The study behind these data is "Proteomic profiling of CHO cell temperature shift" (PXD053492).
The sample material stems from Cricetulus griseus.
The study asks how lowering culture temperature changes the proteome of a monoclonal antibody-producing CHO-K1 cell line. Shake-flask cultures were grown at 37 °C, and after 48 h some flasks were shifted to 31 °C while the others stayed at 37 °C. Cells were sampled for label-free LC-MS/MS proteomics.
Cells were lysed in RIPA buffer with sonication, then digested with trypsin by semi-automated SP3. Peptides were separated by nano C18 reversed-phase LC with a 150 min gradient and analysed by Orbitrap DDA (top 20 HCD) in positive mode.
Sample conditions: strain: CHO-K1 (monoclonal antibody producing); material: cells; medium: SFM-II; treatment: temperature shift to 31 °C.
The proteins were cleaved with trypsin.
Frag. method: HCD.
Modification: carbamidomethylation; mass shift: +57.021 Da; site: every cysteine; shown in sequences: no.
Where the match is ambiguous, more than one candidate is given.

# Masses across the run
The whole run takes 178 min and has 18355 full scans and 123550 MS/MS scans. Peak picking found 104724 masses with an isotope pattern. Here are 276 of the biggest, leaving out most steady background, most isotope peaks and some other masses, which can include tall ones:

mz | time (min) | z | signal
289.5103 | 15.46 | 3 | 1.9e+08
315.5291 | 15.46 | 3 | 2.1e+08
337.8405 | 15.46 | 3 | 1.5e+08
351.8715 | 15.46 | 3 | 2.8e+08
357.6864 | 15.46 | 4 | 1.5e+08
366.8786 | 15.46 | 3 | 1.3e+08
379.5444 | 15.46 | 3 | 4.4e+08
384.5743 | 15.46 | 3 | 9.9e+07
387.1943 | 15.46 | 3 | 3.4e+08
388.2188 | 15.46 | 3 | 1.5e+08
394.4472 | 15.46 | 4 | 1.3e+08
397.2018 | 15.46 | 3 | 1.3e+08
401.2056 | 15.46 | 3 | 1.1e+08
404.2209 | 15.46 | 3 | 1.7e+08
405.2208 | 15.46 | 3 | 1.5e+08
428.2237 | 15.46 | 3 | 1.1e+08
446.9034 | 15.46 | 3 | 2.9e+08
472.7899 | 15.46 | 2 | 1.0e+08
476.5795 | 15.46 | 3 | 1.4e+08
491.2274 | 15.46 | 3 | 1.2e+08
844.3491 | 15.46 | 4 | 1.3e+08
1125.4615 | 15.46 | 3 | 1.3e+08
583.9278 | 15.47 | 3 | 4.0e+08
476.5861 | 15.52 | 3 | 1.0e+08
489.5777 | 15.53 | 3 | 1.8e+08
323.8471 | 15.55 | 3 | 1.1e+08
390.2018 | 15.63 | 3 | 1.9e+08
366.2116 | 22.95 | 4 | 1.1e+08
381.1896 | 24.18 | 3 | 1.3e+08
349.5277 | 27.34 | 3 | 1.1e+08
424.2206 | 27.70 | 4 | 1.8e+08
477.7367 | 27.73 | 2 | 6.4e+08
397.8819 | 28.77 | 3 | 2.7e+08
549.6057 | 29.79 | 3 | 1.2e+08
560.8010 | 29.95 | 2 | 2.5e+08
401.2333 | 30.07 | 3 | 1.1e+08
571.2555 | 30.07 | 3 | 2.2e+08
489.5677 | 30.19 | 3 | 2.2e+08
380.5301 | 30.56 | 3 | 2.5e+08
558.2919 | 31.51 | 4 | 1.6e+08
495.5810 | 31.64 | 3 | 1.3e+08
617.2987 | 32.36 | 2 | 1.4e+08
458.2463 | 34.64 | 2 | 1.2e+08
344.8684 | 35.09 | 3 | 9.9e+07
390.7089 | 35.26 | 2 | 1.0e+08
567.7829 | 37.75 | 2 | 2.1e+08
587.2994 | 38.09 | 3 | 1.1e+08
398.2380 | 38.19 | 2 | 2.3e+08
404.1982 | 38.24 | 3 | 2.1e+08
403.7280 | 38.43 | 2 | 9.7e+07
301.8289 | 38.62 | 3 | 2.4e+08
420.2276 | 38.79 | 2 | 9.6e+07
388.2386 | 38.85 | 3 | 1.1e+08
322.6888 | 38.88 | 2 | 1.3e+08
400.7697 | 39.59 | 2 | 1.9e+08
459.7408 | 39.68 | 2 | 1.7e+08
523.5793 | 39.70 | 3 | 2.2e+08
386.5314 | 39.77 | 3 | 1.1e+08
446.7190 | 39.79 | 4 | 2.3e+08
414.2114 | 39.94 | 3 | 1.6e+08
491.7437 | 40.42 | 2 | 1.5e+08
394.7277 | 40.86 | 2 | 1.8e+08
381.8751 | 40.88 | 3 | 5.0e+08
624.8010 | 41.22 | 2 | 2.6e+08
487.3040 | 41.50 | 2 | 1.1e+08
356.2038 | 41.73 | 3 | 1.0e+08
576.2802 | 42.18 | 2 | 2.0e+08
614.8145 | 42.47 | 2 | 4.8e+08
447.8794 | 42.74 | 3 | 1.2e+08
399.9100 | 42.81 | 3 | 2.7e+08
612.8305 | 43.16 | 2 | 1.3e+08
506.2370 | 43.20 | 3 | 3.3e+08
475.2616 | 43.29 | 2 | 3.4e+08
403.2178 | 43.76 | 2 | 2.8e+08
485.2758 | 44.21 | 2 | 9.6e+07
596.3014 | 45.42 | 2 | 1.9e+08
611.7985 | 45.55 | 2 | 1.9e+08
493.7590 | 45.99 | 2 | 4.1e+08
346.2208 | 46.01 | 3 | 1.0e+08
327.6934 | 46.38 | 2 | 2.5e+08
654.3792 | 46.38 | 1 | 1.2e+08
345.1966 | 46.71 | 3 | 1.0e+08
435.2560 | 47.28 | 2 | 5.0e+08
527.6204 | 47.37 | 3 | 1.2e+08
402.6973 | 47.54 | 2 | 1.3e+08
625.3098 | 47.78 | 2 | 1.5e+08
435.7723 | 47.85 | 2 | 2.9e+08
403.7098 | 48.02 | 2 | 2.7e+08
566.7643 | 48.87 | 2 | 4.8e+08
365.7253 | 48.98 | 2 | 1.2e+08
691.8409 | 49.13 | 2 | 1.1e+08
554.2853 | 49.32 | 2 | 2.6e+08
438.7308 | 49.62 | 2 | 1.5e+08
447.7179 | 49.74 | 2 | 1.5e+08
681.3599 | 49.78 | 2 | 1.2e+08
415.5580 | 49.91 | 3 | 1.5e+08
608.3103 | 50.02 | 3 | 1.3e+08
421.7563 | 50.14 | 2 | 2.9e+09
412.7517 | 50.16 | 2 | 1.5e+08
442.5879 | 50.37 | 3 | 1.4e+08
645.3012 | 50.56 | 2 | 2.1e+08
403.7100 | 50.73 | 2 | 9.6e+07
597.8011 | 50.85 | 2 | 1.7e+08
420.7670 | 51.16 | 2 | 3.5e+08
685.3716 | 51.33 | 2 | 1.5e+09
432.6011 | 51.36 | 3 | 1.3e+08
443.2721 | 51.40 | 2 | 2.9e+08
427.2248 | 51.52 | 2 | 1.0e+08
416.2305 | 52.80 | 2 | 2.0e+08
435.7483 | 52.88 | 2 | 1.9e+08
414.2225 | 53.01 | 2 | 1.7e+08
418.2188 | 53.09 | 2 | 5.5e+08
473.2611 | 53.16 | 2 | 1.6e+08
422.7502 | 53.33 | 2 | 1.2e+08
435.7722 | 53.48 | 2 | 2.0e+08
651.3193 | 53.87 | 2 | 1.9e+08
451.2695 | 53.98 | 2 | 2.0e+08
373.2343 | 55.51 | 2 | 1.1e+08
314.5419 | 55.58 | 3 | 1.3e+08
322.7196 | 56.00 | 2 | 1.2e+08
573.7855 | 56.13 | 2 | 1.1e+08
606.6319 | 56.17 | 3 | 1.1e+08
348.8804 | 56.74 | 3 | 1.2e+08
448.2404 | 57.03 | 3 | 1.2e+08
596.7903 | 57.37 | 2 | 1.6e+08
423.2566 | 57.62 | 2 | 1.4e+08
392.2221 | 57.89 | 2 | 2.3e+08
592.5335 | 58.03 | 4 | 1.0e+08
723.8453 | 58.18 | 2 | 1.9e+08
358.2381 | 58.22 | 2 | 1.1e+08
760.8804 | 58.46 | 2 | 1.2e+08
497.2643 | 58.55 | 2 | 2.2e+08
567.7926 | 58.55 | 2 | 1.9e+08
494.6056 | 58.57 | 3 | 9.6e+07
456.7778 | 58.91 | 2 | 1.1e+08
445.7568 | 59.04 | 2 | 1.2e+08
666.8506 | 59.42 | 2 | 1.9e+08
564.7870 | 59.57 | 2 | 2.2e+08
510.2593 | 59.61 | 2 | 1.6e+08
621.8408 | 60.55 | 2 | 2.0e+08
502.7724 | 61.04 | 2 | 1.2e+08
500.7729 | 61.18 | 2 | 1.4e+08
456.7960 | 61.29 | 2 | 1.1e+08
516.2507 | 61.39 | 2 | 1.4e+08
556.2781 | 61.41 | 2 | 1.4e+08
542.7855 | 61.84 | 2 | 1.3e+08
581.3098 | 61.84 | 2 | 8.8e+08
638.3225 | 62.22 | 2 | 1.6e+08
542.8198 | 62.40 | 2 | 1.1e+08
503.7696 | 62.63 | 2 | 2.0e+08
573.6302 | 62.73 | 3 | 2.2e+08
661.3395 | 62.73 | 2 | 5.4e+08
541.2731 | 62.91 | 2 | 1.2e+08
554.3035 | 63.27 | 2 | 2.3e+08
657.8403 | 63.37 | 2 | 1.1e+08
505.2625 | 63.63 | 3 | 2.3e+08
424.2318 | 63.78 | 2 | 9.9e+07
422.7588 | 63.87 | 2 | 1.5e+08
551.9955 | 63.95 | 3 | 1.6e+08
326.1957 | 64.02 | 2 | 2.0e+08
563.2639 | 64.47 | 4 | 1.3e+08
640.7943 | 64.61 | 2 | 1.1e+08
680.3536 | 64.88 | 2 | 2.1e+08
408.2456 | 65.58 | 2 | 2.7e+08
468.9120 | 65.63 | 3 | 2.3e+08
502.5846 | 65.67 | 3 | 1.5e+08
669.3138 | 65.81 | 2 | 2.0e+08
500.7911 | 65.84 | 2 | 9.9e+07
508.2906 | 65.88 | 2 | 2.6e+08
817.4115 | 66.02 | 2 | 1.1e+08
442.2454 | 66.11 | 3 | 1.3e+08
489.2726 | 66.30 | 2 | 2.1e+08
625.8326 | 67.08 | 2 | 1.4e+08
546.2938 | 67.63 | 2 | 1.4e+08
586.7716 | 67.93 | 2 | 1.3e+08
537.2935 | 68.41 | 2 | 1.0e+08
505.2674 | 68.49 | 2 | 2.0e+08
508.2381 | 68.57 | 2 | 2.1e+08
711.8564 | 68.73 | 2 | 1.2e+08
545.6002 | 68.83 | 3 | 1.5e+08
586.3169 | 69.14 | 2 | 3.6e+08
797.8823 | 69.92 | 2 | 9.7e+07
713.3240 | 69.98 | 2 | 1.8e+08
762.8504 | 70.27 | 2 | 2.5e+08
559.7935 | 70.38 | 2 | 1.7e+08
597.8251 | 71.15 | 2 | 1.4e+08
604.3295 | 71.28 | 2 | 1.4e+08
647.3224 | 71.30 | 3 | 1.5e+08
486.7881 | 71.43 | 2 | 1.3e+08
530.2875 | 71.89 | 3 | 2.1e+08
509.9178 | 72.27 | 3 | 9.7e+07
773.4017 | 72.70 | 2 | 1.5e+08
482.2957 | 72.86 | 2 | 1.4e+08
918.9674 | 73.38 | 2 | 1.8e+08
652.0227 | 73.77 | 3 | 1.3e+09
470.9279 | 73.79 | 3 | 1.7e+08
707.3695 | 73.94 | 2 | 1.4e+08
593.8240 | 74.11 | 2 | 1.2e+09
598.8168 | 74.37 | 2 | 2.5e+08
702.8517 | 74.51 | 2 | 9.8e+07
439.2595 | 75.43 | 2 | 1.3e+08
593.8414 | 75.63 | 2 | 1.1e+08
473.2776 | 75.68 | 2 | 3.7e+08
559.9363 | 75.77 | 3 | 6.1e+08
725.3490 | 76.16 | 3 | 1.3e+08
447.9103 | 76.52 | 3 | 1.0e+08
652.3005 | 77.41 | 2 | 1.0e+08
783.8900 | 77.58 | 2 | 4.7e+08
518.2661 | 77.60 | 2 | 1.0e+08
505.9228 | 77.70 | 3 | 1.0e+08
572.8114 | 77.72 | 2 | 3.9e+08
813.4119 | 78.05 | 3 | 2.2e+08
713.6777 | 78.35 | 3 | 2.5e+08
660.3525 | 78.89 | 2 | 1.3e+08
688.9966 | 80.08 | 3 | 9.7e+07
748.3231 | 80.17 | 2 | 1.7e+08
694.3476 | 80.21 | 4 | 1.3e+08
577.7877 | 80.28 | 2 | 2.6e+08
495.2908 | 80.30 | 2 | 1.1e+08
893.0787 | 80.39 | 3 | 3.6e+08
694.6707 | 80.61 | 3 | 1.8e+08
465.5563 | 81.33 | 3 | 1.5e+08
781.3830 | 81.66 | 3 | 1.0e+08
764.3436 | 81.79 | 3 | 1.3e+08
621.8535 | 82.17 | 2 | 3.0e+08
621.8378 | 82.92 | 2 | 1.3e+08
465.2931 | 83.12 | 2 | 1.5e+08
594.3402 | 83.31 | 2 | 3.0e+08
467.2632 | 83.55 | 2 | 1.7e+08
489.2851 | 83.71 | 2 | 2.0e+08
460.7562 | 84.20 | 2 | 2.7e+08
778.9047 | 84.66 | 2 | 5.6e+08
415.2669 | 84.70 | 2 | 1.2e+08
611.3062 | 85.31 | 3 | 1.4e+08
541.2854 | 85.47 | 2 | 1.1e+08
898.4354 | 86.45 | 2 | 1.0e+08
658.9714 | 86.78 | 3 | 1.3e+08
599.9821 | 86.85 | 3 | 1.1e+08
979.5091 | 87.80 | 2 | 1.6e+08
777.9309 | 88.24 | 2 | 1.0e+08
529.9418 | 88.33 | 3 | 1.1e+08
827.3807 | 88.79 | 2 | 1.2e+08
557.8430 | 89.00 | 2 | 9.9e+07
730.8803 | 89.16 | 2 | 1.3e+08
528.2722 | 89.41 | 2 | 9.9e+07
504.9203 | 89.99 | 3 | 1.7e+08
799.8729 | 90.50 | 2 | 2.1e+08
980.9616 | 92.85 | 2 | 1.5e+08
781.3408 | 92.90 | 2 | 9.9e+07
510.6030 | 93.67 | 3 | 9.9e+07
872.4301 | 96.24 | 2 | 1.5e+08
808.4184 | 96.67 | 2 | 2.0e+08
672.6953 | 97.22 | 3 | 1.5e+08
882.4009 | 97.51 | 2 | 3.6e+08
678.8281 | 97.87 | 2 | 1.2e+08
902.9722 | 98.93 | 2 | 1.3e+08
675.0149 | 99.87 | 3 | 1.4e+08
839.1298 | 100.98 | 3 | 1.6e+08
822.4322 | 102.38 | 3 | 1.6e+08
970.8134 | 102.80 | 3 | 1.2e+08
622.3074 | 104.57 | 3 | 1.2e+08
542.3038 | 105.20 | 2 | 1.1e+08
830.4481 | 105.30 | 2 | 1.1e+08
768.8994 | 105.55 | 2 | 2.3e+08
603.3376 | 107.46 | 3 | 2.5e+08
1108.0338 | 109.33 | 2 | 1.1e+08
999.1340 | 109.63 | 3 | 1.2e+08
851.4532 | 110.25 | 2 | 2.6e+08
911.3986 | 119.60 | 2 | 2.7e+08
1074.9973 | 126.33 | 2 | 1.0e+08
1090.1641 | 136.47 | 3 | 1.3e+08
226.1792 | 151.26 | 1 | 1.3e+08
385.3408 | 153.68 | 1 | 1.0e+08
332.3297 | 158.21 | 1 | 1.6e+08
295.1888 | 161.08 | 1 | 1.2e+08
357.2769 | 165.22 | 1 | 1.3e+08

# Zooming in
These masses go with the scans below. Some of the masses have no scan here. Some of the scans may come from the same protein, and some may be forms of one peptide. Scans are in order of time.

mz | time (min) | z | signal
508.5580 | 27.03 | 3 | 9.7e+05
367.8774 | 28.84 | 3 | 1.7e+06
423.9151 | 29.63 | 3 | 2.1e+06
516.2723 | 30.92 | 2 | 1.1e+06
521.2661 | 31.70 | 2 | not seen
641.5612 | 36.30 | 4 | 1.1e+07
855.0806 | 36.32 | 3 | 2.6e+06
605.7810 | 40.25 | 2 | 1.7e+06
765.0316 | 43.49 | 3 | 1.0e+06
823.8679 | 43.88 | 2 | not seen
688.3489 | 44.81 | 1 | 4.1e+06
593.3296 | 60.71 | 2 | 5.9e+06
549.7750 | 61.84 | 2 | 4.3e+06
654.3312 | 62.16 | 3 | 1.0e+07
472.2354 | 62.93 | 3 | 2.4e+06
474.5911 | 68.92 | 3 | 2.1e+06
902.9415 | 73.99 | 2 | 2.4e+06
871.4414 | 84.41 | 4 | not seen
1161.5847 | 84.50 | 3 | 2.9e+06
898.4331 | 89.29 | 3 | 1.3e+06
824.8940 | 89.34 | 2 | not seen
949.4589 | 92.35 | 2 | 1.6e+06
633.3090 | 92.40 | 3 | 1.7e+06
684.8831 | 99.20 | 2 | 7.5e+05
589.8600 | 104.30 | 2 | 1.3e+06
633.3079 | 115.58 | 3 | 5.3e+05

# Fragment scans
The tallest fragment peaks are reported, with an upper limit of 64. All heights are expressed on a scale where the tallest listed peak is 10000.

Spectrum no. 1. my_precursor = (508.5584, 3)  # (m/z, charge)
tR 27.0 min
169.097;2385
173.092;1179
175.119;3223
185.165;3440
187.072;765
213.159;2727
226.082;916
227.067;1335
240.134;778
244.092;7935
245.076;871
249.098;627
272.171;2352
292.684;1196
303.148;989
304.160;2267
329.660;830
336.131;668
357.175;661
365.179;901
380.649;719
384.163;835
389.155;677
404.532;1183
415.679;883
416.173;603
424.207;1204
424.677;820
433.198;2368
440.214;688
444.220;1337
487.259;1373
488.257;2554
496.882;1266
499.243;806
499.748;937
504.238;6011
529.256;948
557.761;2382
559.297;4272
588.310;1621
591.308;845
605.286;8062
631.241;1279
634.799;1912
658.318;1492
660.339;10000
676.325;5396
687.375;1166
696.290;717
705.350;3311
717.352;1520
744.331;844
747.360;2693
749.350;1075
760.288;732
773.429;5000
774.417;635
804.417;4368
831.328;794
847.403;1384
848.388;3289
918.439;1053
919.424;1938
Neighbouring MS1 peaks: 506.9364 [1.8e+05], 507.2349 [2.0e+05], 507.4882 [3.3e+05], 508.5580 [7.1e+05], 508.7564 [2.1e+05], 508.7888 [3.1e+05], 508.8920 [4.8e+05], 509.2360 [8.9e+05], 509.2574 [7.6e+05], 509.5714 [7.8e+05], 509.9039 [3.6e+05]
Ion assignments: y1 +R 175.119; y2 +E 304.160; y3 +E 433.198; y4 +A 504.238; y5 +T 605.286; y5²⁺ 303.148; y6 +A 676.325; y7 +A 747.360; b6²⁺ 389.155; b7²⁺ +A 424.677; y3-NH3 416.173; y6-H2O 658.318; y6-H2O²⁺ 329.660; y7-H2O²⁺ 365.179; b2-NH3 240.134; b5-NH3 631.241; b6-NH3 760.288; b6-NH3²⁺ 380.649; b7-NH3 831.328
Candidates, best first: {"QKEM(+15.99)DEAATAEER": "confident, 99%"}
Protein: Eukaryotic translation initiation factor 4, gamma 1 (Eif4g1, A0A8C2QPL5)
Further peaks fit a co-eluting peptide: VACQGEVVR, 2+, precursor 509.26. Ions: y6 687.375; b7 744.331; y7 847.403; y8 918.439

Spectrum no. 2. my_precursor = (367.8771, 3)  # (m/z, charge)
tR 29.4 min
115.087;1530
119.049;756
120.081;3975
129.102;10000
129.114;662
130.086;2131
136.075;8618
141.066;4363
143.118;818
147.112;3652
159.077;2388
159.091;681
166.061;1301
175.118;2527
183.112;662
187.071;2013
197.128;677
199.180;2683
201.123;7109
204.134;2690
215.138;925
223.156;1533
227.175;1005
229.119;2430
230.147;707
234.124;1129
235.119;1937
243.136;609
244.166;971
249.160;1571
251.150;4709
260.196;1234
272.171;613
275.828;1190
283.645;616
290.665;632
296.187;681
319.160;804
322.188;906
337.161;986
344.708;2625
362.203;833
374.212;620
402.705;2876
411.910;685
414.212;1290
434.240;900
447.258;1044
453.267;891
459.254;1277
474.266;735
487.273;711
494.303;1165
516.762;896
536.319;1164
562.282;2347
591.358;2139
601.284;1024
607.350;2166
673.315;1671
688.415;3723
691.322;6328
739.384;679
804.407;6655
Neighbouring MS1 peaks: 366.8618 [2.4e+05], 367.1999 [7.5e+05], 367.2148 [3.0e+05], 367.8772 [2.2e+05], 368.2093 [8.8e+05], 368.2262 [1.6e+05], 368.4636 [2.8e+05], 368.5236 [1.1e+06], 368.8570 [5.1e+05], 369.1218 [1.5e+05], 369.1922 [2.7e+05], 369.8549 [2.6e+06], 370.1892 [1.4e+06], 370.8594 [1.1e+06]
Ion assignments: y1 +K 147.112; y2 +L 260.196; y4 +PH 494.303; y5 +P 591.358; y5²⁺ 296.187; y6 +P 688.415; y6²⁺ 344.708; y7³⁺ +H 275.828; b3 +YLH 414.212; y1-H2O 129.102; y1-NH3 130.086; a2 249.160; parent-NH3³⁺ 362.203; imm(Y) 136.075
Candidates, best first: {"YLHPPPHLK": "confident, 99%"}
Protein: Muscleblind-like protein 1 isoform X3 (Mbnl1, A0A9J7F0V1)

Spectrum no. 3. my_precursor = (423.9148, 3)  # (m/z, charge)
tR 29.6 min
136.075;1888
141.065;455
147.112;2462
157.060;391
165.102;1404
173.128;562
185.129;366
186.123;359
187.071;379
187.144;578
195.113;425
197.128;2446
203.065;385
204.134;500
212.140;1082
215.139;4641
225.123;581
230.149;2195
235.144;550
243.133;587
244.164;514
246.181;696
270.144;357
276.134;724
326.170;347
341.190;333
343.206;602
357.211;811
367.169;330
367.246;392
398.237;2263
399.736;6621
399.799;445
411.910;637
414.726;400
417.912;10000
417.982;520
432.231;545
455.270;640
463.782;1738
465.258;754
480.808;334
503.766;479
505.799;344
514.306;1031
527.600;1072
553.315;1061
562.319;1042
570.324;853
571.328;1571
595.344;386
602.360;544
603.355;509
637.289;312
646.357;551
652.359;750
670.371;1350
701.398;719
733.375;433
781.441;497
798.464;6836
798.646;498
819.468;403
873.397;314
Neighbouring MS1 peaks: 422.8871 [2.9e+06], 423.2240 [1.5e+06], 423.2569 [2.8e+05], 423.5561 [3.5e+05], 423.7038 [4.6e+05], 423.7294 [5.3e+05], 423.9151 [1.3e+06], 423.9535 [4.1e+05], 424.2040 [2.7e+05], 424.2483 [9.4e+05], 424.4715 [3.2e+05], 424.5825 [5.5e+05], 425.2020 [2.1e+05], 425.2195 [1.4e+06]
Ion assignments: y1 +K 147.112; y2 +G 204.134; y4 +PM 432.231; y7 +PLR 798.464; y7²⁺ 399.736; y8²⁺ +K 463.782; y9²⁺ +T 514.306; y9³⁺ 343.206; b2 +EI 243.133; b10²⁺ 562.319; y2-H2O 186.123; y7-NH3 781.441; y8-NH3²⁺ 455.270; b2-H2O 225.123; b3-H2O 326.170; b10-H2O²⁺ 553.315; a2 215.139; parent-H2O³⁺ 417.912; internal TK-H2O 212.140; internal TK 230.149; internal PLR 367.246; internal PLRPMG 652.359
Candidates, best first: {"EITKPLRPMGK": "confident, 99%"}
Protein: Eukaryotic translation initiation factor 4, gamma 1 (Eif4g1, A0A8C2QPL5)

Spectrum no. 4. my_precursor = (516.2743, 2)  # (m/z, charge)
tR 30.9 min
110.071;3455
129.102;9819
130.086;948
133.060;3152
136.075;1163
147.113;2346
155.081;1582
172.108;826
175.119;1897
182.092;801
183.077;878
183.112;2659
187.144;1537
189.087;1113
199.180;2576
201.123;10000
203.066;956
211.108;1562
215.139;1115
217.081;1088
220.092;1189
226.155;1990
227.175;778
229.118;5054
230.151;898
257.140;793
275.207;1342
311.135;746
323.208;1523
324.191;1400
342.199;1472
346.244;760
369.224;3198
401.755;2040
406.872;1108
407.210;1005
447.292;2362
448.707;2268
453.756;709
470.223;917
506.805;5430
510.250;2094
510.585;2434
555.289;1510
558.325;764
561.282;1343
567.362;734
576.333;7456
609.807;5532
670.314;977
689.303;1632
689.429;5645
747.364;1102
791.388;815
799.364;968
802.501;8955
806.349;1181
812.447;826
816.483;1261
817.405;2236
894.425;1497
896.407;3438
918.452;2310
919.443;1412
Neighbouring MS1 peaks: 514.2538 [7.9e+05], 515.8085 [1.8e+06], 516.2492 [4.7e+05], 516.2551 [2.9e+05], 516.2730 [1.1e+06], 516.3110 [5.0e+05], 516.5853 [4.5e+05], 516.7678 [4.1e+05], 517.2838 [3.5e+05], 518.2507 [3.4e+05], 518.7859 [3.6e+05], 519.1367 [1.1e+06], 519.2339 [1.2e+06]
Ion assignments: y1 +N 133.060; y2 +S 220.092; y7 689.303; y8 +K 817.405; y9 +T 918.452; b2 +IT 215.139; b8 812.447; y2-NH3 203.066; a2 187.144
Candidates, best first: {"ITKPGSIDSN": "likely, 65%"}
Protein: Eukaryotic translation initiation factor 4, gamma 1 (Eif4g1, A0A8C2QPL5), if the peptide is right

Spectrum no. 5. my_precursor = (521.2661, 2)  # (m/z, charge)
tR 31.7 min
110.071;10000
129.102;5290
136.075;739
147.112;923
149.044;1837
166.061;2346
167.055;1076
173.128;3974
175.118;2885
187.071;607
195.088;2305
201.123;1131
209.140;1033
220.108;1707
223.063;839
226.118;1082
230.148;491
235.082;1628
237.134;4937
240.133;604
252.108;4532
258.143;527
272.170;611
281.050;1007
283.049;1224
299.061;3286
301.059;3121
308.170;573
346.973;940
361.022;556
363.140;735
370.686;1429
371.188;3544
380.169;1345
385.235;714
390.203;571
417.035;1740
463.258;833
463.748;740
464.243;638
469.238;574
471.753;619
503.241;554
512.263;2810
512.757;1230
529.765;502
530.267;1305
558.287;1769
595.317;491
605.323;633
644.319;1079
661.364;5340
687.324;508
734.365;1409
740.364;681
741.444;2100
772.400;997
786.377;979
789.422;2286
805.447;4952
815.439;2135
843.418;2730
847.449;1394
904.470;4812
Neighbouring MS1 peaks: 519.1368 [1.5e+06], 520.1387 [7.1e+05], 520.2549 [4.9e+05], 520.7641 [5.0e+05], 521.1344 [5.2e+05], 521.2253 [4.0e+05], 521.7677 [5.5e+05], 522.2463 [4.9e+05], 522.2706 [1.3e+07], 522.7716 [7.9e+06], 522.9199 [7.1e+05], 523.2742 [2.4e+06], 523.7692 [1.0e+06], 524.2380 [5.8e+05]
Ion assignments: y1 +R 175.118; y5 605.323; y6 +E 734.365; y7 +I 847.449; y8 +G 904.470; b2 +HG 195.088; b3 +I 308.170; parent-H2O²⁺ 512.263; parent-NH3²⁺ 512.757; imm(H) 110.071
Candidates, best first: {"HGIESTLER": "confident, 99%"}
Protein: Eukaryotic translation initiation factor 4, gamma 1 (Eif4g1, A0A8C2QPL5)

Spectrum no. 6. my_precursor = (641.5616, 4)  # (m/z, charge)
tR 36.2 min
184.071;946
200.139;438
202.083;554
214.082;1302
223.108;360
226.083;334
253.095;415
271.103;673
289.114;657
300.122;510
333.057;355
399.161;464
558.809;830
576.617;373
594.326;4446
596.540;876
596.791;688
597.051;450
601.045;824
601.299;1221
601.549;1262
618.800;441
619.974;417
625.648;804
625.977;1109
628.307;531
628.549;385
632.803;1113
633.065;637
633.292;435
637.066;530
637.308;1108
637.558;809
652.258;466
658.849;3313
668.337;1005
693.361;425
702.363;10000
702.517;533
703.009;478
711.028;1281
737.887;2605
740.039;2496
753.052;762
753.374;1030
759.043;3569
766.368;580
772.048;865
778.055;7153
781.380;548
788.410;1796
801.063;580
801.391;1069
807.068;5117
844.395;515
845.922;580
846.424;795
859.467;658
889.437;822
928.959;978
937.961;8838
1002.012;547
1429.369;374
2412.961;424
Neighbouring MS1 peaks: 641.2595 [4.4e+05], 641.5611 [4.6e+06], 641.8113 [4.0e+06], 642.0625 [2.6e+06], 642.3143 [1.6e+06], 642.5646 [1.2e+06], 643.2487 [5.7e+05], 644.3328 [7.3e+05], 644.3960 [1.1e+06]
Ion assignments: y8 859.467; y10²⁺ +TR 558.809; y11²⁺ +A 594.326; y12²⁺ +E 658.849; y13²⁺ +S 702.363; y14²⁺ +A 737.887; y15²⁺ +T 788.410; y16²⁺ +D 845.922; y17²⁺ +S 889.437; y18²⁺ +P 937.961; y18³⁺ 625.648; y19²⁺ +K 1002.012; y19³⁺ 668.337; y21³⁺ +GA 711.028; y22³⁺ +S 740.039; y24³⁺ +GG 778.055; y25³⁺ +S 807.068; b4 289.114; b25³⁺ 759.043; y13-H2O²⁺ 693.361; y18-H2O²⁺ 928.959; b3-H2O 214.082; b4-H2O 271.103; parent-H2O⁴⁺ 637.066; parent-NH3⁴⁺ 637.308; internal SGG-H2O 184.071; internal AK 200.139; internal SGG 202.083; y18³⁺ M+1 625.977; parent-NH3⁴⁺ M+1 637.558; y16²⁺ M+1 846.424
Candidates, best first: {"GSSGGSGAKPSDTASEATRPATSTLNR": "confident, 99%"}
Protein: Eukaryotic translation initiation factor 4, gamma 1 (Eif4g1, A0A8C2QPL5)

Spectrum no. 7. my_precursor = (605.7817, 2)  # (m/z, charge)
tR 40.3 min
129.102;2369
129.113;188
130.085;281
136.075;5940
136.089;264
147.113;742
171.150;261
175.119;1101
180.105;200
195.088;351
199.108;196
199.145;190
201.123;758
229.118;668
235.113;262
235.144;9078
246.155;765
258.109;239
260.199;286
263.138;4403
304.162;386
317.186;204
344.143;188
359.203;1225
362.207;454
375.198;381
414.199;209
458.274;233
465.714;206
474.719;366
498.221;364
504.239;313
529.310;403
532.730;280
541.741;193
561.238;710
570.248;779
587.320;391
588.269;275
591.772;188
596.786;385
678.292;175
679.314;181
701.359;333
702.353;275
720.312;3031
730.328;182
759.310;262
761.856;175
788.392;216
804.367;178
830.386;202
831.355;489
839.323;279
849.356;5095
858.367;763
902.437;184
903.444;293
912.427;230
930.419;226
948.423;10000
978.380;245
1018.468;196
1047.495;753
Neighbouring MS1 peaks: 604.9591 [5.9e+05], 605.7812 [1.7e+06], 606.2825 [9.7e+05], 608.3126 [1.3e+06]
Ion assignments: y1 +R 175.119; y2 +A 246.155; y3 +E 375.198; y4 +E 504.239; y6 +DT 720.312; y7 +E 849.356; y8 +V 948.423; y8²⁺ 474.719; y9 +V 1047.495; b2 +YV 263.138; b3 +V 362.207; y7-H2O 831.355; y8-H2O 930.419; y8-H2O²⁺ 465.714; b5-H2O 588.269; a2 235.144; internal VV-CO 171.150; internal VV 199.145; internal VE-CO 201.123; internal VE 229.118; internal VED 344.143; imm(R) 129.113; imm(Y) 136.075
Candidates, best first: {"YVVEDTEEAR": "confident, 99%"}
Protein: Methionine synthase (Mtr, G3HWD4)

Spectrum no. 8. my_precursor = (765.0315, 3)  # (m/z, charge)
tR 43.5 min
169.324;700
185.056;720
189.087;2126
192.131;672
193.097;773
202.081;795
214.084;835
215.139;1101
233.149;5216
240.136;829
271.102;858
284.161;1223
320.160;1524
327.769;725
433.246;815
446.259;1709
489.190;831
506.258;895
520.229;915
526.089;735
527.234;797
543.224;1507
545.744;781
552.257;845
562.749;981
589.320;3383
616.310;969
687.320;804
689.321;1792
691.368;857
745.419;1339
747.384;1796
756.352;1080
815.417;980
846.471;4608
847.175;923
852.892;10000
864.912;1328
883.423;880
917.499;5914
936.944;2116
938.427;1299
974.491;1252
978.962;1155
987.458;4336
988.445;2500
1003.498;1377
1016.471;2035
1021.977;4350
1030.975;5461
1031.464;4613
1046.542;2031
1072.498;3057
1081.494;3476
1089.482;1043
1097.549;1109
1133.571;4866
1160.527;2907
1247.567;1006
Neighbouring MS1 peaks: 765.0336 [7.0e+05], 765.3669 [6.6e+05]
Ion assignments: y2 +TL 233.149; y6 589.320; y7 +R 745.419; y8 +T 846.471; y9 +A 917.499; y10 +E 1046.542; y11 +S 1133.571; y20²⁺ 974.491; b9 689.321; b12 +PSD 988.445; b13 +T 1089.482; b14 +A 1160.527; b15 +S 1247.567; b19²⁺ 852.892; b21²⁺ +PA 936.944; b22²⁺ +T 987.458; b23²⁺ +S 1030.975; b24²⁺ +T 1081.494; y2-H2O 215.139; b3-H2O 214.084; b4-H2O 271.102; b8-H2O 543.224; b22-NH3²⁺ 978.962; b23-H2O²⁺ 1021.977; b24-H2O²⁺ 1072.498; internal TS 189.087; internal SGG 202.081
Candidates, best first: {"GSSGGSGAKPSDTASEATRPATSTL": "confident, 99%"}
Protein: Eukaryotic translation initiation factor 4, gamma 1 (Eif4g1, A0A8C2QPL5)

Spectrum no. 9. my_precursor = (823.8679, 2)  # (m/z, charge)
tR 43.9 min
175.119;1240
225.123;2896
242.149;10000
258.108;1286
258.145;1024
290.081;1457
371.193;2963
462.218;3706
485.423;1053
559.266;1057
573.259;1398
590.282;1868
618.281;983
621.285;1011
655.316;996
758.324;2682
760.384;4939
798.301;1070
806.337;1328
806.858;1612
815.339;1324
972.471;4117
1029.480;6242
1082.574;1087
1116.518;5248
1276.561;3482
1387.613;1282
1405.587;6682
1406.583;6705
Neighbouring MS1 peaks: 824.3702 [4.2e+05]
Ion assignments: y4 462.218; y5 +Q 590.282; y7 +GL 760.384; y9 +PD 972.471; y10 +G 1029.480; y11 +S 1116.518; y12 +C 1276.561; y13 +E 1405.587; b2 +LQ 242.149; b3 +E 371.193; y2-H2O 258.145; y5-NH3 573.259; y14-H2O²⁺ 758.324; b2-NH3 225.123; internal QE 258.108; internal EC 290.081; y13 M+1 1406.583
Candidates, best first: {"LQECSGPDGLQGEEK": "confident, 99%"}
Protein: Protein kintoun (Dnaaf2, A0A8C2M3E8)

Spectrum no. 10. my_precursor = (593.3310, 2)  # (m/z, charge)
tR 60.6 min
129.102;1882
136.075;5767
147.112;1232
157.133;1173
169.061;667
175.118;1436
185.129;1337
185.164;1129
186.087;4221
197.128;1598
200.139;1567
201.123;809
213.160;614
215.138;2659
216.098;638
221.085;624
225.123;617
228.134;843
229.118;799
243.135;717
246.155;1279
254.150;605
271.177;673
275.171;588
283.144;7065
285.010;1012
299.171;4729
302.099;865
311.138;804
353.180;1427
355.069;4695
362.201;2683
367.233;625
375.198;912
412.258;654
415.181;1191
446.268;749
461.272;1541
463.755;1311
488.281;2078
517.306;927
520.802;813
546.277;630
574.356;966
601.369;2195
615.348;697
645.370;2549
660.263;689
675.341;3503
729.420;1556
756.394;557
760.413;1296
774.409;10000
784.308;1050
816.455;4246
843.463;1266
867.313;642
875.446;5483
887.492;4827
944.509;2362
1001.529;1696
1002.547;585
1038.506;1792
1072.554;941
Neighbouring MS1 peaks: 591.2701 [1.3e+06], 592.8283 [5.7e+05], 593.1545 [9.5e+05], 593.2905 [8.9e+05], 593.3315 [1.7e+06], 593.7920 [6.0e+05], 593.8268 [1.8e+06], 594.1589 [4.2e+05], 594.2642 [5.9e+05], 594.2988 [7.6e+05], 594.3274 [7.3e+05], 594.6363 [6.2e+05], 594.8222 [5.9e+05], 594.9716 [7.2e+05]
Ion assignments: y1 +R 175.118; y4 +TGI 446.268; y5 +A 517.306; y6 +Q 645.370; y7 +E 774.409; y8 +I 887.492; y9 +N 1001.529; y10 +A 1072.554; b2 +LA 185.129; b3 +N 299.171; b4 +I 412.258; y7-H2O 756.394; a2 157.133; a3 271.177
Candidates, best first: {"LANIEQATGIR": "confident, 99%"}
Protein: Methionine synthase (Mtr, G3HWD4)
Further peaks fit a co-eluting peptide: FYDDAIVSQK, 2+, precursor 593.29. Ions: y1 147.112; y2 275.171; b2 311.138; y3 362.201; y4 461.272; y5 574.356; y7 760.413; y8 875.446; y9 1038.506

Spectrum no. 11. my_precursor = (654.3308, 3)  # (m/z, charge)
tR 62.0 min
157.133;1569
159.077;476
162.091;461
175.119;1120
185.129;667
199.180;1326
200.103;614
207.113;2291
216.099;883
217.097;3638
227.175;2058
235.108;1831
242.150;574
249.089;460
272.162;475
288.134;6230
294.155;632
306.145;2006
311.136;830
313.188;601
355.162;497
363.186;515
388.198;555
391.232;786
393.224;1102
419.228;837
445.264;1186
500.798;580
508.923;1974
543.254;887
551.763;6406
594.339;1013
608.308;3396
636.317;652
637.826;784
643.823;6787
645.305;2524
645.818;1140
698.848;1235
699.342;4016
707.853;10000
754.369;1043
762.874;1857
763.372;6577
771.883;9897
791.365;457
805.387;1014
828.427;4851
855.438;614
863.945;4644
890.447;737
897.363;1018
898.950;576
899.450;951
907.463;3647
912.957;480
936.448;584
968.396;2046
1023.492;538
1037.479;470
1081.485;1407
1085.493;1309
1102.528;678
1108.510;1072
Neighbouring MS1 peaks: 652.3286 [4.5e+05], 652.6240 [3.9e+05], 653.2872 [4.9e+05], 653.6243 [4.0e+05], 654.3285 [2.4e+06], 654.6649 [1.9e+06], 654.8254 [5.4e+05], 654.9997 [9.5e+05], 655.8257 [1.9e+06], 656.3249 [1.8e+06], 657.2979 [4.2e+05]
Ion assignments: y1 +R 175.119; y3 +NR 445.264; y6²⁺ +NTD 388.198; y9 +PTE 1102.528; y9²⁺ 551.763; y10²⁺ +L 608.308; y11²⁺ +A 643.823; y12²⁺ +Q 707.853; y13²⁺ +Q 771.883; y14²⁺ +L 828.427; y15²⁺ +A 863.945; y16²⁺ +S 907.463; b2 +FS 235.108; b3 +A 306.145; b4 +L 419.228; y9-NH3 1085.493; y12-H2O²⁺ 698.848; y12-NH3²⁺ 699.342; y13-H2O²⁺ 762.874; y13-NH3²⁺ 763.372; y15-NH3²⁺ 855.438; y16-NH3²⁺ 898.950; b2-H2O 217.097; b3-H2O 288.134; a2 207.113; a4 391.232; internal AL-CO 157.133; internal SA 159.077; internal AL 185.129; internal QA 200.103; internal NT 216.099; internal LQ 242.150; internal SAL 272.162; internal ALQ 313.188; y16-NH3²⁺ M+1 899.450
Candidates, best first: {"FSALQQALPTENTDNRR": "confident, 99%"}
Protein: Eukaryotic translation initiation factor 4, gamma 1 (Eif4g1, A0A8C2QPL5)

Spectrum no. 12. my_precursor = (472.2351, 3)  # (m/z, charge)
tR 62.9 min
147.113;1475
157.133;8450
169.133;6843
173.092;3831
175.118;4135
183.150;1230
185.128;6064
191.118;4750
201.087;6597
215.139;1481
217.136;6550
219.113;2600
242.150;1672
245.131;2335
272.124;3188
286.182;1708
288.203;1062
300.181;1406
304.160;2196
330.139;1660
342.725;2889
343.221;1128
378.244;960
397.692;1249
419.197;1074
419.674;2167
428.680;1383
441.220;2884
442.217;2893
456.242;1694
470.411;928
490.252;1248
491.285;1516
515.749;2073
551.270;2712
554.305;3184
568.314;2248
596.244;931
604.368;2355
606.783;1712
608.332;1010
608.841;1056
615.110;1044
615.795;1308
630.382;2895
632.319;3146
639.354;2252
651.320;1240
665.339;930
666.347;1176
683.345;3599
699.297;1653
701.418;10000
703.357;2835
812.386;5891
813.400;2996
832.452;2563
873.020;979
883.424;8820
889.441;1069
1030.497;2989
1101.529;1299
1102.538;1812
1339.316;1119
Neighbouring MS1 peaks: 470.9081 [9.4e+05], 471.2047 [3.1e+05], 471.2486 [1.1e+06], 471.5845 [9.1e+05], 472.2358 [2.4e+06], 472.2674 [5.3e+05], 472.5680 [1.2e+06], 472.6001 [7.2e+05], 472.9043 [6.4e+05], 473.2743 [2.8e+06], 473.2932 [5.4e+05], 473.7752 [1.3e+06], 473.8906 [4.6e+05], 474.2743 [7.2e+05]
Ion assignments: y1 +R 175.118; y2 +E 304.160; y3 +H 441.220; y4 +L 554.305; y5 +E 683.345; y6 +E 812.386; y7 +A 883.424; y7²⁺ 442.217; y8 +F 1030.497; y8²⁺ 515.749; y9 +A 1101.529; y9²⁺ 551.270; y10²⁺ +E 615.795; b2 +LA 185.128; y5-H2O 665.339; y6-H2O²⁺ 397.692; y10-H2O²⁺ 606.783; a2 157.133; internal AEA 272.124
Candidates, best first: {"LAEAFAEELHER": "confident, 99%"}
Protein: Methionine synthase (Mtr, G3HWD4)

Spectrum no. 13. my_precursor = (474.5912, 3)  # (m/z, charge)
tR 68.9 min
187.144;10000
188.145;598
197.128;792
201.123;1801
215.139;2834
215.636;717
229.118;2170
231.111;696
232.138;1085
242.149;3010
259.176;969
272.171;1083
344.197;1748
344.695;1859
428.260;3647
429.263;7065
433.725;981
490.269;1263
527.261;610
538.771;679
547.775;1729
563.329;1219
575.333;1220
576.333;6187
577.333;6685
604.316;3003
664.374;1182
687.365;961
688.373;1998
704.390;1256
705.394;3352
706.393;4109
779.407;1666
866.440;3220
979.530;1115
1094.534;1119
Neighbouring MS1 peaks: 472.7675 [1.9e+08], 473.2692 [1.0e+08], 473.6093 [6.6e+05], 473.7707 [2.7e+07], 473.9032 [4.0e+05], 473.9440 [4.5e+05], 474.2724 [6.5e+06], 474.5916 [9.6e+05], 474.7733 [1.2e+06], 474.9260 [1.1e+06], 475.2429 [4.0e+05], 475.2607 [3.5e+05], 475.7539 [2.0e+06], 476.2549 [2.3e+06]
Ion assignments: y2 +PR 272.171; y4 +YK 563.329; y5 +T 664.374; y6 +D 779.407; y7 +S 866.440; y7²⁺ 433.725; y8 +L 979.530; y8²⁺ 490.269; y9 +D 1094.534; y9²⁺ 547.775; y10²⁺ +I 604.316; b2 +TI 215.139; y9-H2O²⁺ 538.771; b2-H2O 197.128; a2 187.144; a2 M+1 188.145
Candidates, best first: {"TIIDLSDTYKPR": "confident, 99%"}
Protein: Coiled-coil domain-containing protein 93 (Ccdc93, G3H5F2)

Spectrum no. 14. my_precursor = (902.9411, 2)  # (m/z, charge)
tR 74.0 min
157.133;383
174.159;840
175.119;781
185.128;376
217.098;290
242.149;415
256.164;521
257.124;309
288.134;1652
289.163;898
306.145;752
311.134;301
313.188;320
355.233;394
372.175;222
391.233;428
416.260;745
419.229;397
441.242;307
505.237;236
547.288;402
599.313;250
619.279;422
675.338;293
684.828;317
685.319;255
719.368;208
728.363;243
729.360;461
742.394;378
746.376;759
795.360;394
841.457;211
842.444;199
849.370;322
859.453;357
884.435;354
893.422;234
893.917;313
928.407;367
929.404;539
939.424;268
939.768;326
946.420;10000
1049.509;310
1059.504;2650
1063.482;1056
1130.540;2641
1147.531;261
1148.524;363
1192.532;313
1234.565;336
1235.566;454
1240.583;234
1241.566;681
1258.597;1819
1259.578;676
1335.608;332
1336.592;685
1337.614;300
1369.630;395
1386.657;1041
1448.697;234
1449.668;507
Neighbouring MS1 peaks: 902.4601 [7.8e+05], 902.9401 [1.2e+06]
Relative to scan 11, the neutral mass is about 156.10 Da lighter. Recurring here: that scan's b3, b4 and y1. Moved by the same mass: that scan's y3 to 289.163 (y2 here), y9 to 946.420 (y8 here).
Ion assignments: y1 +R 175.119; y2 +N 289.163; y4 +TD 505.237; y5 +N 619.279; y7 +TE 849.370; y8 +P 946.420; y9 +L 1059.504; y10 +A 1130.540; y11 +Q 1258.597; y12 +Q 1386.657; b3 +FSA 306.145; b4 +L 419.229; b5 +Q 547.288; b6 +Q 675.338; b7 +A 746.376; b8 +L 859.453; y8-H2O 928.407; y8-NH3 929.404; y11-H2O 1240.583; y11-NH3 1241.566; y12-NH3 1369.630; y12-H2O²⁺ 684.828; y12-NH3²⁺ 685.319; b2-H2O 217.098; b3-H2O 288.134; b7-H2O 728.363; b7-NH3 729.360; b8-H2O 841.457; b8-NH3 842.444; a4 391.233; internal AL-CO 157.133; internal AL 185.128; internal LQ 242.149; internal QQ 257.124; internal ALQ 313.188; internal ALQQ 441.242
Candidates, best first: {"FSALQQALPTENTDNR": "confident, 99%"}
Protein: Eukaryotic translation initiation factor 4, gamma 1 (Eif4g1, A0A8C2QPL5)

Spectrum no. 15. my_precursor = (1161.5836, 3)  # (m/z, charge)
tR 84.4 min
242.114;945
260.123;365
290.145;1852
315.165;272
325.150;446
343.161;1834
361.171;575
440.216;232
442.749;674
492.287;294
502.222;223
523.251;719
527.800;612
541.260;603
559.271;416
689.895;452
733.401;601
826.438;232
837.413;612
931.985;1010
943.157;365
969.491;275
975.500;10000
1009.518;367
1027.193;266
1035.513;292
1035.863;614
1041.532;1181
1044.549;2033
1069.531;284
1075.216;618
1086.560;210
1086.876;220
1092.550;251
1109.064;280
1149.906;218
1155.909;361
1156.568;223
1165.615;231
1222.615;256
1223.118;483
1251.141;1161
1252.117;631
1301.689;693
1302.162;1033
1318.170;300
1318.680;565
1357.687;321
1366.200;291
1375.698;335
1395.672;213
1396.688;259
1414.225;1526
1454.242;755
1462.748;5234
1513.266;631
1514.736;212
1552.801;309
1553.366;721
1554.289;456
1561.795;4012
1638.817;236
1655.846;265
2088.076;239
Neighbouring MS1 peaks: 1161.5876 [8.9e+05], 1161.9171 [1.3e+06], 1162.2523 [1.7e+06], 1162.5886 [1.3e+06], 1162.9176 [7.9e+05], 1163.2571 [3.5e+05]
Ion assignments: y2 +DR 290.145; y4 +PD 502.222; y7²⁺ +IIR 442.749; y8²⁺ +V 492.287; y9²⁺ +A 527.800; y12²⁺ +PQV 689.895; y13²⁺ +S 733.401; y15²⁺ +GE 826.438; y17²⁺ +PN 931.985; y19 +PQ 2088.076; y19²⁺ 1044.549; y20²⁺ +E 1109.064; y21²⁺ +L 1165.615; y23²⁺ +GG 1222.615; y24²⁺ +G 1251.141; y27²⁺ +PQT 1414.225; y28²⁺ +P 1462.748; y29²⁺ +T 1513.266; y30²⁺ +P 1561.795; y31³⁺ +T 1075.216; y32²⁺ +S 1655.846; b3 +TAS 260.123; b4 +T 361.171; b6 +PT 559.271; b15 1395.672; y28-NH3²⁺ 1454.242; y30-H2O²⁺ 1552.801; b3-H2O 242.114; b4-H2O 343.161; b5-H2O 440.216; b6-H2O 541.260; parent-NH3³⁺ 1155.909; y23²⁺ M+1 1223.118
Candidates, best first: {"TASTPTPPQTGGGLEPQPNGESPQVAVIIRPDDR": "confident, 99%"}
Protein: Eukaryotic translation initiation factor 4, gamma 1 (Eif4g1, A0A8C2QPL5)

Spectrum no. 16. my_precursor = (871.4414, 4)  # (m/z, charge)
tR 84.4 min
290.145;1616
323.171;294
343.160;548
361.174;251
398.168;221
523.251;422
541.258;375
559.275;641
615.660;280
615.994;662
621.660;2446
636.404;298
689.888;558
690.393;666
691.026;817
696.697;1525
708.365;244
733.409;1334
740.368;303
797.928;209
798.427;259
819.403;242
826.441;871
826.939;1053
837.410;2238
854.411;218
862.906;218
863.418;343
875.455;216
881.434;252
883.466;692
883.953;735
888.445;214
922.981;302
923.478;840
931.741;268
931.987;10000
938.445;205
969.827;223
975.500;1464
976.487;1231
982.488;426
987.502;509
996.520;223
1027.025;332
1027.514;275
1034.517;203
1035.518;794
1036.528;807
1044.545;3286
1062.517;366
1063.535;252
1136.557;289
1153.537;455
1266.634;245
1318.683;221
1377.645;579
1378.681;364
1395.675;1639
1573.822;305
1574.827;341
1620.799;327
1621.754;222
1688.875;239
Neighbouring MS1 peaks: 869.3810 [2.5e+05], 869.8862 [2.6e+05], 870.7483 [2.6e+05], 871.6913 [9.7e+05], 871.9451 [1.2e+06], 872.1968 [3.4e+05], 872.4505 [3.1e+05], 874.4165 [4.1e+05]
The same neutral mass as scan 15, at another charge and at about the same time. The peaks in common include that scan's b6, b15, y2, y12²⁺, y13²⁺, y15²⁺, y17²⁺ and y19²⁺.
Ion assignments: y2 +DR 290.145; y12²⁺ 689.888; y13²⁺ +S 733.409; y14²⁺ +E 797.928; y15²⁺ +G 826.441; y16²⁺ +N 883.466; y17²⁺ +P 931.987; y17³⁺ 621.660; y19²⁺ +PQ 1044.545; y19³⁺ 696.697; y28³⁺ 975.500; b4 361.174; b6 +PT 559.275; b9 +PPQ 881.434; b10 +T 982.488; b13 +GGG 1153.537; b14 +L 1266.634; b15 +E 1395.675; b17 +PQ 1620.799; y17-H2O²⁺ 922.981; y17-NH3²⁺ 923.478; y18-NH3²⁺ 987.502; b4-H2O 343.160; b6-H2O 541.258; b9-H2O 863.418; internal PPQ 323.171; internal PNGE 398.168; y12²⁺ M+1 690.393; y14²⁺ M+1 798.427; y15²⁺ M+1 826.939
Candidates, best first: {"TASTPTPPQTGGGLEPQPNGESPQVAVIIRPDDR": "probable, 90%"}
Protein: Eukaryotic translation initiation factor 4, gamma 1 (Eif4g1, A0A8C2QPL5)

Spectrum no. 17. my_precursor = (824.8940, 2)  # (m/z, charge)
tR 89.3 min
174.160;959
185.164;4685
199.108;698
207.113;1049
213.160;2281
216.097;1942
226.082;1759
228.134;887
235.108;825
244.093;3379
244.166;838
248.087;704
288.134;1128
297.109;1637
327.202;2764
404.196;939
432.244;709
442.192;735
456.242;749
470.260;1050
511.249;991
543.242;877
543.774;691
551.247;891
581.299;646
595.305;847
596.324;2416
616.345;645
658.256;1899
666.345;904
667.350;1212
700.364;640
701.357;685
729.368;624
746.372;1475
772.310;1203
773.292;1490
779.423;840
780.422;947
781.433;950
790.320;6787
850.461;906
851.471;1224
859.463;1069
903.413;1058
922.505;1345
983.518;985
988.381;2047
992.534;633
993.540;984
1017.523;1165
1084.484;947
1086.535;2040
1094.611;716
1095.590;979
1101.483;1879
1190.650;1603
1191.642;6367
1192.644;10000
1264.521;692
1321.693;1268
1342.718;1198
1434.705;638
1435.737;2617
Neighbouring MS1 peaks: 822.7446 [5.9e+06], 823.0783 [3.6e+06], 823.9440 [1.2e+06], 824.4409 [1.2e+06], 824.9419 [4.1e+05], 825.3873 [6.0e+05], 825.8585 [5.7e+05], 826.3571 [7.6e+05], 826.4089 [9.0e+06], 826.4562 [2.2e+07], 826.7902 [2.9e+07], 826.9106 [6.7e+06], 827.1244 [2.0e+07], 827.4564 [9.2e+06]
Relative to scan 14, this peptide measures about 156.09 Da lighter. Shared peaks include that scan's b7 and b8. Moved by the same mass: scan 14's y8 to 790.320 (y7 here), y9 to 903.413 (y8 here).
Ion assignments: y2 +DN 248.087; y7 790.320; y8 +L 903.413; b2 +FS 235.108; b7 746.372; b8 +L 859.463; y7-H2O 772.310; y7-NH3 773.292; y10-H2O 1084.484; b3-H2O 288.134; a2 207.113
Candidates, best first: {"FSALQQALPTENTDN": "likely, 80%"}
Protein: Eukaryotic translation initiation factor 4, gamma 1 (Eif4g1, A0A8C2QPL5), if the peptide is right

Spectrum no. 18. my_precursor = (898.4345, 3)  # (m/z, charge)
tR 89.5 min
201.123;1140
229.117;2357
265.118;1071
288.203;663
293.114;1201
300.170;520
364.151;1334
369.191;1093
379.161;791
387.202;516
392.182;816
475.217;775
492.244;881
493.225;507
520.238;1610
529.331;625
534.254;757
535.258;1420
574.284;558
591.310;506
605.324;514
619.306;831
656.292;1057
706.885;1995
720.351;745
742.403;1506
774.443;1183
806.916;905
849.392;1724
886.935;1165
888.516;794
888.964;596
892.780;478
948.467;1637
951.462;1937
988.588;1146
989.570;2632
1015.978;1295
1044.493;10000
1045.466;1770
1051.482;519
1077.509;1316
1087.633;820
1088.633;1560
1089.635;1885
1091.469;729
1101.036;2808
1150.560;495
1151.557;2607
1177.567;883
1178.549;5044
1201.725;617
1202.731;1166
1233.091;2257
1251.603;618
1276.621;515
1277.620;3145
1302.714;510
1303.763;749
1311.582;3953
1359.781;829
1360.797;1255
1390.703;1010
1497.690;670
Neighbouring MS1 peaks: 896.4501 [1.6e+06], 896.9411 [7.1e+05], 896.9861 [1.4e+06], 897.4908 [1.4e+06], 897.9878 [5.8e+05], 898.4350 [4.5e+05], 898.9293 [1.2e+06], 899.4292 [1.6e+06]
Ion assignments: y2 +LR 288.203; y12²⁺ 706.885; y13²⁺ +A 742.403; y14²⁺ +E 806.916; y15²⁺ +C 886.935; y16²⁺ +E 951.462; y17²⁺ +E 1015.978; y18²⁺ +G 1044.493; y19²⁺ +L 1101.036; y20²⁺ +T 1151.557; y21²⁺ +Y 1233.091; b2 +VE 229.117; b3 +Y 392.182; b4 +T 493.225; b4-H2O 475.217; a2 201.123
Candidates, best first: {"VEYTLGEECEAPGQRPLAFEELR": "confident, 99%"}
Protein: Eukaryotic translation initiation factor 4, gamma 1 (Eif4g1, A0A8C2QPL5)

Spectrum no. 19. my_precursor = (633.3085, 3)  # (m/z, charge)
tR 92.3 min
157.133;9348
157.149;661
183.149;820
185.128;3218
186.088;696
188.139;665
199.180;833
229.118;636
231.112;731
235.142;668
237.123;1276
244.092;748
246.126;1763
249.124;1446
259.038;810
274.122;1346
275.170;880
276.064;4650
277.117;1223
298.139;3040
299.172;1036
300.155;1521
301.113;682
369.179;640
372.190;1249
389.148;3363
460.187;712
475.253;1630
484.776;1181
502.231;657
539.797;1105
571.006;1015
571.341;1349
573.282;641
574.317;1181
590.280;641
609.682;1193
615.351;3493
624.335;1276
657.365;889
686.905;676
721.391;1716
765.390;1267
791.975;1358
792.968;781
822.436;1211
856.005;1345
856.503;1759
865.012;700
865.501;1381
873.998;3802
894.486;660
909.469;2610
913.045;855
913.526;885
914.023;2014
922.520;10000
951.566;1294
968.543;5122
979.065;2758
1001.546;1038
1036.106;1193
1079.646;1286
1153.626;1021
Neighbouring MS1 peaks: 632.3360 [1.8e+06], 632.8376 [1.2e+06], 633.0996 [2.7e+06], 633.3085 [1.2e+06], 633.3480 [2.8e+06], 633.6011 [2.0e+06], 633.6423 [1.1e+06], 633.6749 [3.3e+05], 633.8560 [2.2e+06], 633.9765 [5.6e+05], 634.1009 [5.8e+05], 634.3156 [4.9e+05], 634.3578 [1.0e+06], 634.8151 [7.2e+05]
Ion assignments: y2 +QK 275.170; y4 +AE 475.253; y5 +V 574.317; y6 +F 721.391; y7 +T 822.436; y8 +S 909.469; b2 +EF 277.117; b5 +LAE 590.280; b3-H2O 372.190; a2 249.124
Candidates, best first: {"EFLAEGQDVSTFVAEQK": "probable, 90%"}
Protein: Eukaryotic translation initiation factor 4, gamma 1 (Eif4g1, A0A8C2QPL5)

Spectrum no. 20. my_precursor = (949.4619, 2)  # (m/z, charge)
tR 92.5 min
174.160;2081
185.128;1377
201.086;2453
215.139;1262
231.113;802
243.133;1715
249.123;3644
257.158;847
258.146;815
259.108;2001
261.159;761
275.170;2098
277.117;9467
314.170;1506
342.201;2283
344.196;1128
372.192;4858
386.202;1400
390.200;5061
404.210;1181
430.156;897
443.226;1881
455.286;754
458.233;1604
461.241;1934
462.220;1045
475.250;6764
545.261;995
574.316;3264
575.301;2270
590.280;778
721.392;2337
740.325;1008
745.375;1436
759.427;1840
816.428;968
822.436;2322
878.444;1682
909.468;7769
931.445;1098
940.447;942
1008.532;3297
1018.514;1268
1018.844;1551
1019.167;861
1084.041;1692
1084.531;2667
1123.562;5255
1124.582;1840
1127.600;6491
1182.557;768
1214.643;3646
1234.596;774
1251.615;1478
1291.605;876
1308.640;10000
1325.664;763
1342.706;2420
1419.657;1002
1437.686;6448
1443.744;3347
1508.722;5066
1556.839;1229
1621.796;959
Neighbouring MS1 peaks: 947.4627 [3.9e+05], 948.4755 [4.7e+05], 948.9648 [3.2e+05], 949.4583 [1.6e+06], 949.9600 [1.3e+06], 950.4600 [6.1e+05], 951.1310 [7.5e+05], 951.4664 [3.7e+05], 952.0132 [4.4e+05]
Same neutral mass as scan 19, in a different charge state and at about the same time. Recurring here: that scan's b2, b5, y2, y4, y5, y6, y7 and y8.
Ion assignments: y2 +QK 275.170; y3 +E 404.210; y4 +A 475.250; y5 +V 574.316; y6 +F 721.392; y7 +T 822.436; y8 +S 909.468; y9 +V 1008.532; y10 +D 1123.562; y11 +Q 1251.615; y12 +G 1308.640; y13 +E 1437.686; y14 +A 1508.722; y15 +L 1621.796; b2 +EF 277.117; b3 +L 390.200; b4 +A 461.241; b5 +E 590.280; y2-H2O 257.158; y2-NH3 258.146; y3-H2O 386.202; y11-NH3 1234.596; y12-NH3 1291.605; y13-H2O 1419.657; b2-H2O 259.108; b3-H2O 372.192; b4-H2O 443.226; a2 249.123; parent-H2O²⁺ 940.447; internal LA 185.128; internal AE 201.086; internal FL 261.159; internal LAE 314.170; internal EGQD 430.156
Candidates, best first: {"EFLAEGQDVSTFVAEQK": "confident, 99%"}
Protein: Eukaryotic translation initiation factor 4, gamma 1 (Eif4g1, A0A8C2QPL5)

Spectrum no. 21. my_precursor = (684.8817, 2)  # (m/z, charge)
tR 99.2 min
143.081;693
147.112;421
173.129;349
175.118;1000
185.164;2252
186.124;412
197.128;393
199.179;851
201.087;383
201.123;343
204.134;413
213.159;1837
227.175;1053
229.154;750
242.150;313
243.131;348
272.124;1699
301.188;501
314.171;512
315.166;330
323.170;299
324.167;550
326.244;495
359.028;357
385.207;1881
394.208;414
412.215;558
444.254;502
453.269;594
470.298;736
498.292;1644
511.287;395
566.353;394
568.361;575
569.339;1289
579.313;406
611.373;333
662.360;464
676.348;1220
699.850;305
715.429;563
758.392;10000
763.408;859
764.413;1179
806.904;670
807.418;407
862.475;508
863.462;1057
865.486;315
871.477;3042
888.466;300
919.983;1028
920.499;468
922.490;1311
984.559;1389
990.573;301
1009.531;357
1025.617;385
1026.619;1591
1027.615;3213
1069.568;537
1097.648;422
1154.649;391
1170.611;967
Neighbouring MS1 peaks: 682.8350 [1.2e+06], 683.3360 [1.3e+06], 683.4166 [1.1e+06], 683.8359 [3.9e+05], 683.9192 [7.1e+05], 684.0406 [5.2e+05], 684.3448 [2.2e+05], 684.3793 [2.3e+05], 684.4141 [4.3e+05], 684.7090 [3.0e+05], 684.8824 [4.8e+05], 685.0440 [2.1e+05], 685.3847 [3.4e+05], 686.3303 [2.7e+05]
Ion assignments: y1 +R 175.118; y7 758.392; y8 +L 871.477; y9 +L 984.559; y10 +L 1097.648; b2 +AA 143.081; b3 +E 272.124; b4 +L 385.207; b5 +L 498.292; b6 +L 611.373; a5 470.298; internal AEL 314.171
Candidates, best first: {"AAELLLPAASAWR": "confident, 99%"}
Protein: Queuosine 5'-phosphate N-glycosylase/hydrolase (Qng1, A0A8C2LXT0)

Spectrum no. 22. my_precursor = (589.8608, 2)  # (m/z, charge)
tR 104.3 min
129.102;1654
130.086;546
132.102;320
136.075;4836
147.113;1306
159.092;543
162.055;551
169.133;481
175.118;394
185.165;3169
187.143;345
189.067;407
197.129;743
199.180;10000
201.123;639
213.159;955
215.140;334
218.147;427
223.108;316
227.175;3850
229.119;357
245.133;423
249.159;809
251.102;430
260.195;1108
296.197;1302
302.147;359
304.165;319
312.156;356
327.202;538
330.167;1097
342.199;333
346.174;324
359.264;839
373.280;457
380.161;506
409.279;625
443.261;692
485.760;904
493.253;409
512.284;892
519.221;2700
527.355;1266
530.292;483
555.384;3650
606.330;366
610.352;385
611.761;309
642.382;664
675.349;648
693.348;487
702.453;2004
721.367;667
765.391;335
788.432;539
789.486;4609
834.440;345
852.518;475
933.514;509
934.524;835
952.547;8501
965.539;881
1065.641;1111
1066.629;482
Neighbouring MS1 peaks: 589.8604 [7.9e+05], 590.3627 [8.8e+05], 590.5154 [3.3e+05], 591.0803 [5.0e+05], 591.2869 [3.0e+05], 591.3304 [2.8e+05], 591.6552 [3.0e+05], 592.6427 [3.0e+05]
Ion assignments: no assignments
Candidates, best first: none found

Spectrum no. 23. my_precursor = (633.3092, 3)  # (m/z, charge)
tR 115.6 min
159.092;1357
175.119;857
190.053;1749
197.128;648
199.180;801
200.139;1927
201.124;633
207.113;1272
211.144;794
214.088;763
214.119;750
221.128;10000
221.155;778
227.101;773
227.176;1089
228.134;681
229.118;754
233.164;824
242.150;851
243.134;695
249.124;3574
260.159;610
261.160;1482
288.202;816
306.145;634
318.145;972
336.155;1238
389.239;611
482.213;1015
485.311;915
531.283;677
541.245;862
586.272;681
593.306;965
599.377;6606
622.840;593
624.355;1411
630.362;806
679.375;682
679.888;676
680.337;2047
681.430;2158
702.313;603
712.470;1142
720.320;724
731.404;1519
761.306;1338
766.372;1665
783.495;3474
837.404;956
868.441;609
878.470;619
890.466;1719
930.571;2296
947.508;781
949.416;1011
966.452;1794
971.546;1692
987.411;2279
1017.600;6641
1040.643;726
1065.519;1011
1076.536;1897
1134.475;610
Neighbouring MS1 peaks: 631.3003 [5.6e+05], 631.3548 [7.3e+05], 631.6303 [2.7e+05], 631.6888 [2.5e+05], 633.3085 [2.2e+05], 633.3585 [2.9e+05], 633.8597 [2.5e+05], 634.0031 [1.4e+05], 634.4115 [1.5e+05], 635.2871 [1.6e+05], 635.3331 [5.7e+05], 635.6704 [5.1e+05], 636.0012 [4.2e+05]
Ion assignments: y6 766.372; y7 +A 837.404; y8 +E 966.452; y9 +V 1065.519; b2 +NI 228.134; b6 720.320; y2-NH3 201.124; y8-NH3 949.416; b6-H2O 702.313; a2 200.139
Candidates, best first: {"NITFDELVEAYQEQAK": "probable, 90%"}
Protein: Methionine synthase (Mtr, G3HWD4)
Further peaks fit a co-eluting peptide: TFSFAIPLIEK, 2+, precursor 633.36. Ions: b2 249.124; b3 336.155; y3 389.239; y5 599.377; y7 783.495; y9 1017.600

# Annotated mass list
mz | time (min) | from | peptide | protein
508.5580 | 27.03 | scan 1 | QKEM(+15.99)DEAATAEER | Eif4g1
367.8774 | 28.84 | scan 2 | YLHPPPHLK | Mbnl1
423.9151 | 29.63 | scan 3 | EITKPLRPMGK | Eif4g1
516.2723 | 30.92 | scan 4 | ITKPGSIDSN (uncertain) | Eif4g1, if the peptide is right
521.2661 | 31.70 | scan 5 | HGIESTLER | Eif4g1
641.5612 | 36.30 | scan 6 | GSSGGSGAKPSDTASEATRPATSTLNR | Eif4g1
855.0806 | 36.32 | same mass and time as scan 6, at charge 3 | GSSGGSGAKPSDTASEATRPATSTLNR | Eif4g1
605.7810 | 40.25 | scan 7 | YVVEDTEEAR | Mtr
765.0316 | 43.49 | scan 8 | GSSGGSGAKPSDTASEATRPATSTL | Eif4g1
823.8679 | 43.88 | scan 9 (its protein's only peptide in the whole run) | LQECSGPDGLQGEEK | Dnaaf2 (rests on one peptide)
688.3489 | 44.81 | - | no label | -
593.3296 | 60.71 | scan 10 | LANIEQATGIR | Mtr
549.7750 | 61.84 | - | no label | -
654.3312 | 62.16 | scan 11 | FSALQQALPTENTDNRR | Eif4g1
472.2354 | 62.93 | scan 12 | LAEAFAEELHER | Mtr
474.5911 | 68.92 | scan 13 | TIIDLSDTYKPR | Ccdc93
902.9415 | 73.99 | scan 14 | FSALQQALPTENTDNR | Eif4g1
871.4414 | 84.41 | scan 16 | TASTPTPPQTGGGLEPQPNGESPQVAVIIRPDDR | Eif4g1
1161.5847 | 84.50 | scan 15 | TASTPTPPQTGGGLEPQPNGESPQVAVIIRPDDR | Eif4g1
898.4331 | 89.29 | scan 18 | VEYTLGEECEAPGQRPLAFEELR | Eif4g1
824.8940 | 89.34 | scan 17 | FSALQQALPTENTDN (uncertain) | Eif4g1, if the peptide is right
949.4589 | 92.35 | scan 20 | EFLAEGQDVSTFVAEQK | Eif4g1
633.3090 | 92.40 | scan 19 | EFLAEGQDVSTFVAEQK | Eif4g1
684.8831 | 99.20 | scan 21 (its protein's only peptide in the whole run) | AAELLLPAASAWR | Qng1 (rests on one peptide)
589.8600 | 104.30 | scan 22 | no label | -
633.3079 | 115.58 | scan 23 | NITFDELVEAYQEQAK | Mtr

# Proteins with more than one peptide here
- Scans 1, 3, 5, 6, 8, 11, 14, 15, 16, 18, 19 and 20: 10 peptides of Eukaryotic translation initiation factor 4, gamma 1 (Eif4g1, A0A8C2QPL5). These scans cover residues 209-242, 863-875, 1094-1137, 1277-1285, 1357-1367 and 1401-1440 of its 1596 residues. Scans 4 and 17 may belong here too.
- Scans 7, 10, 12 and 23: 4 peptides of Methionine synthase (Mtr, G3HWD4). These scans cover residues 153-168, 674-683, 1121-1132 and 1180-1190 of its 1253 residues.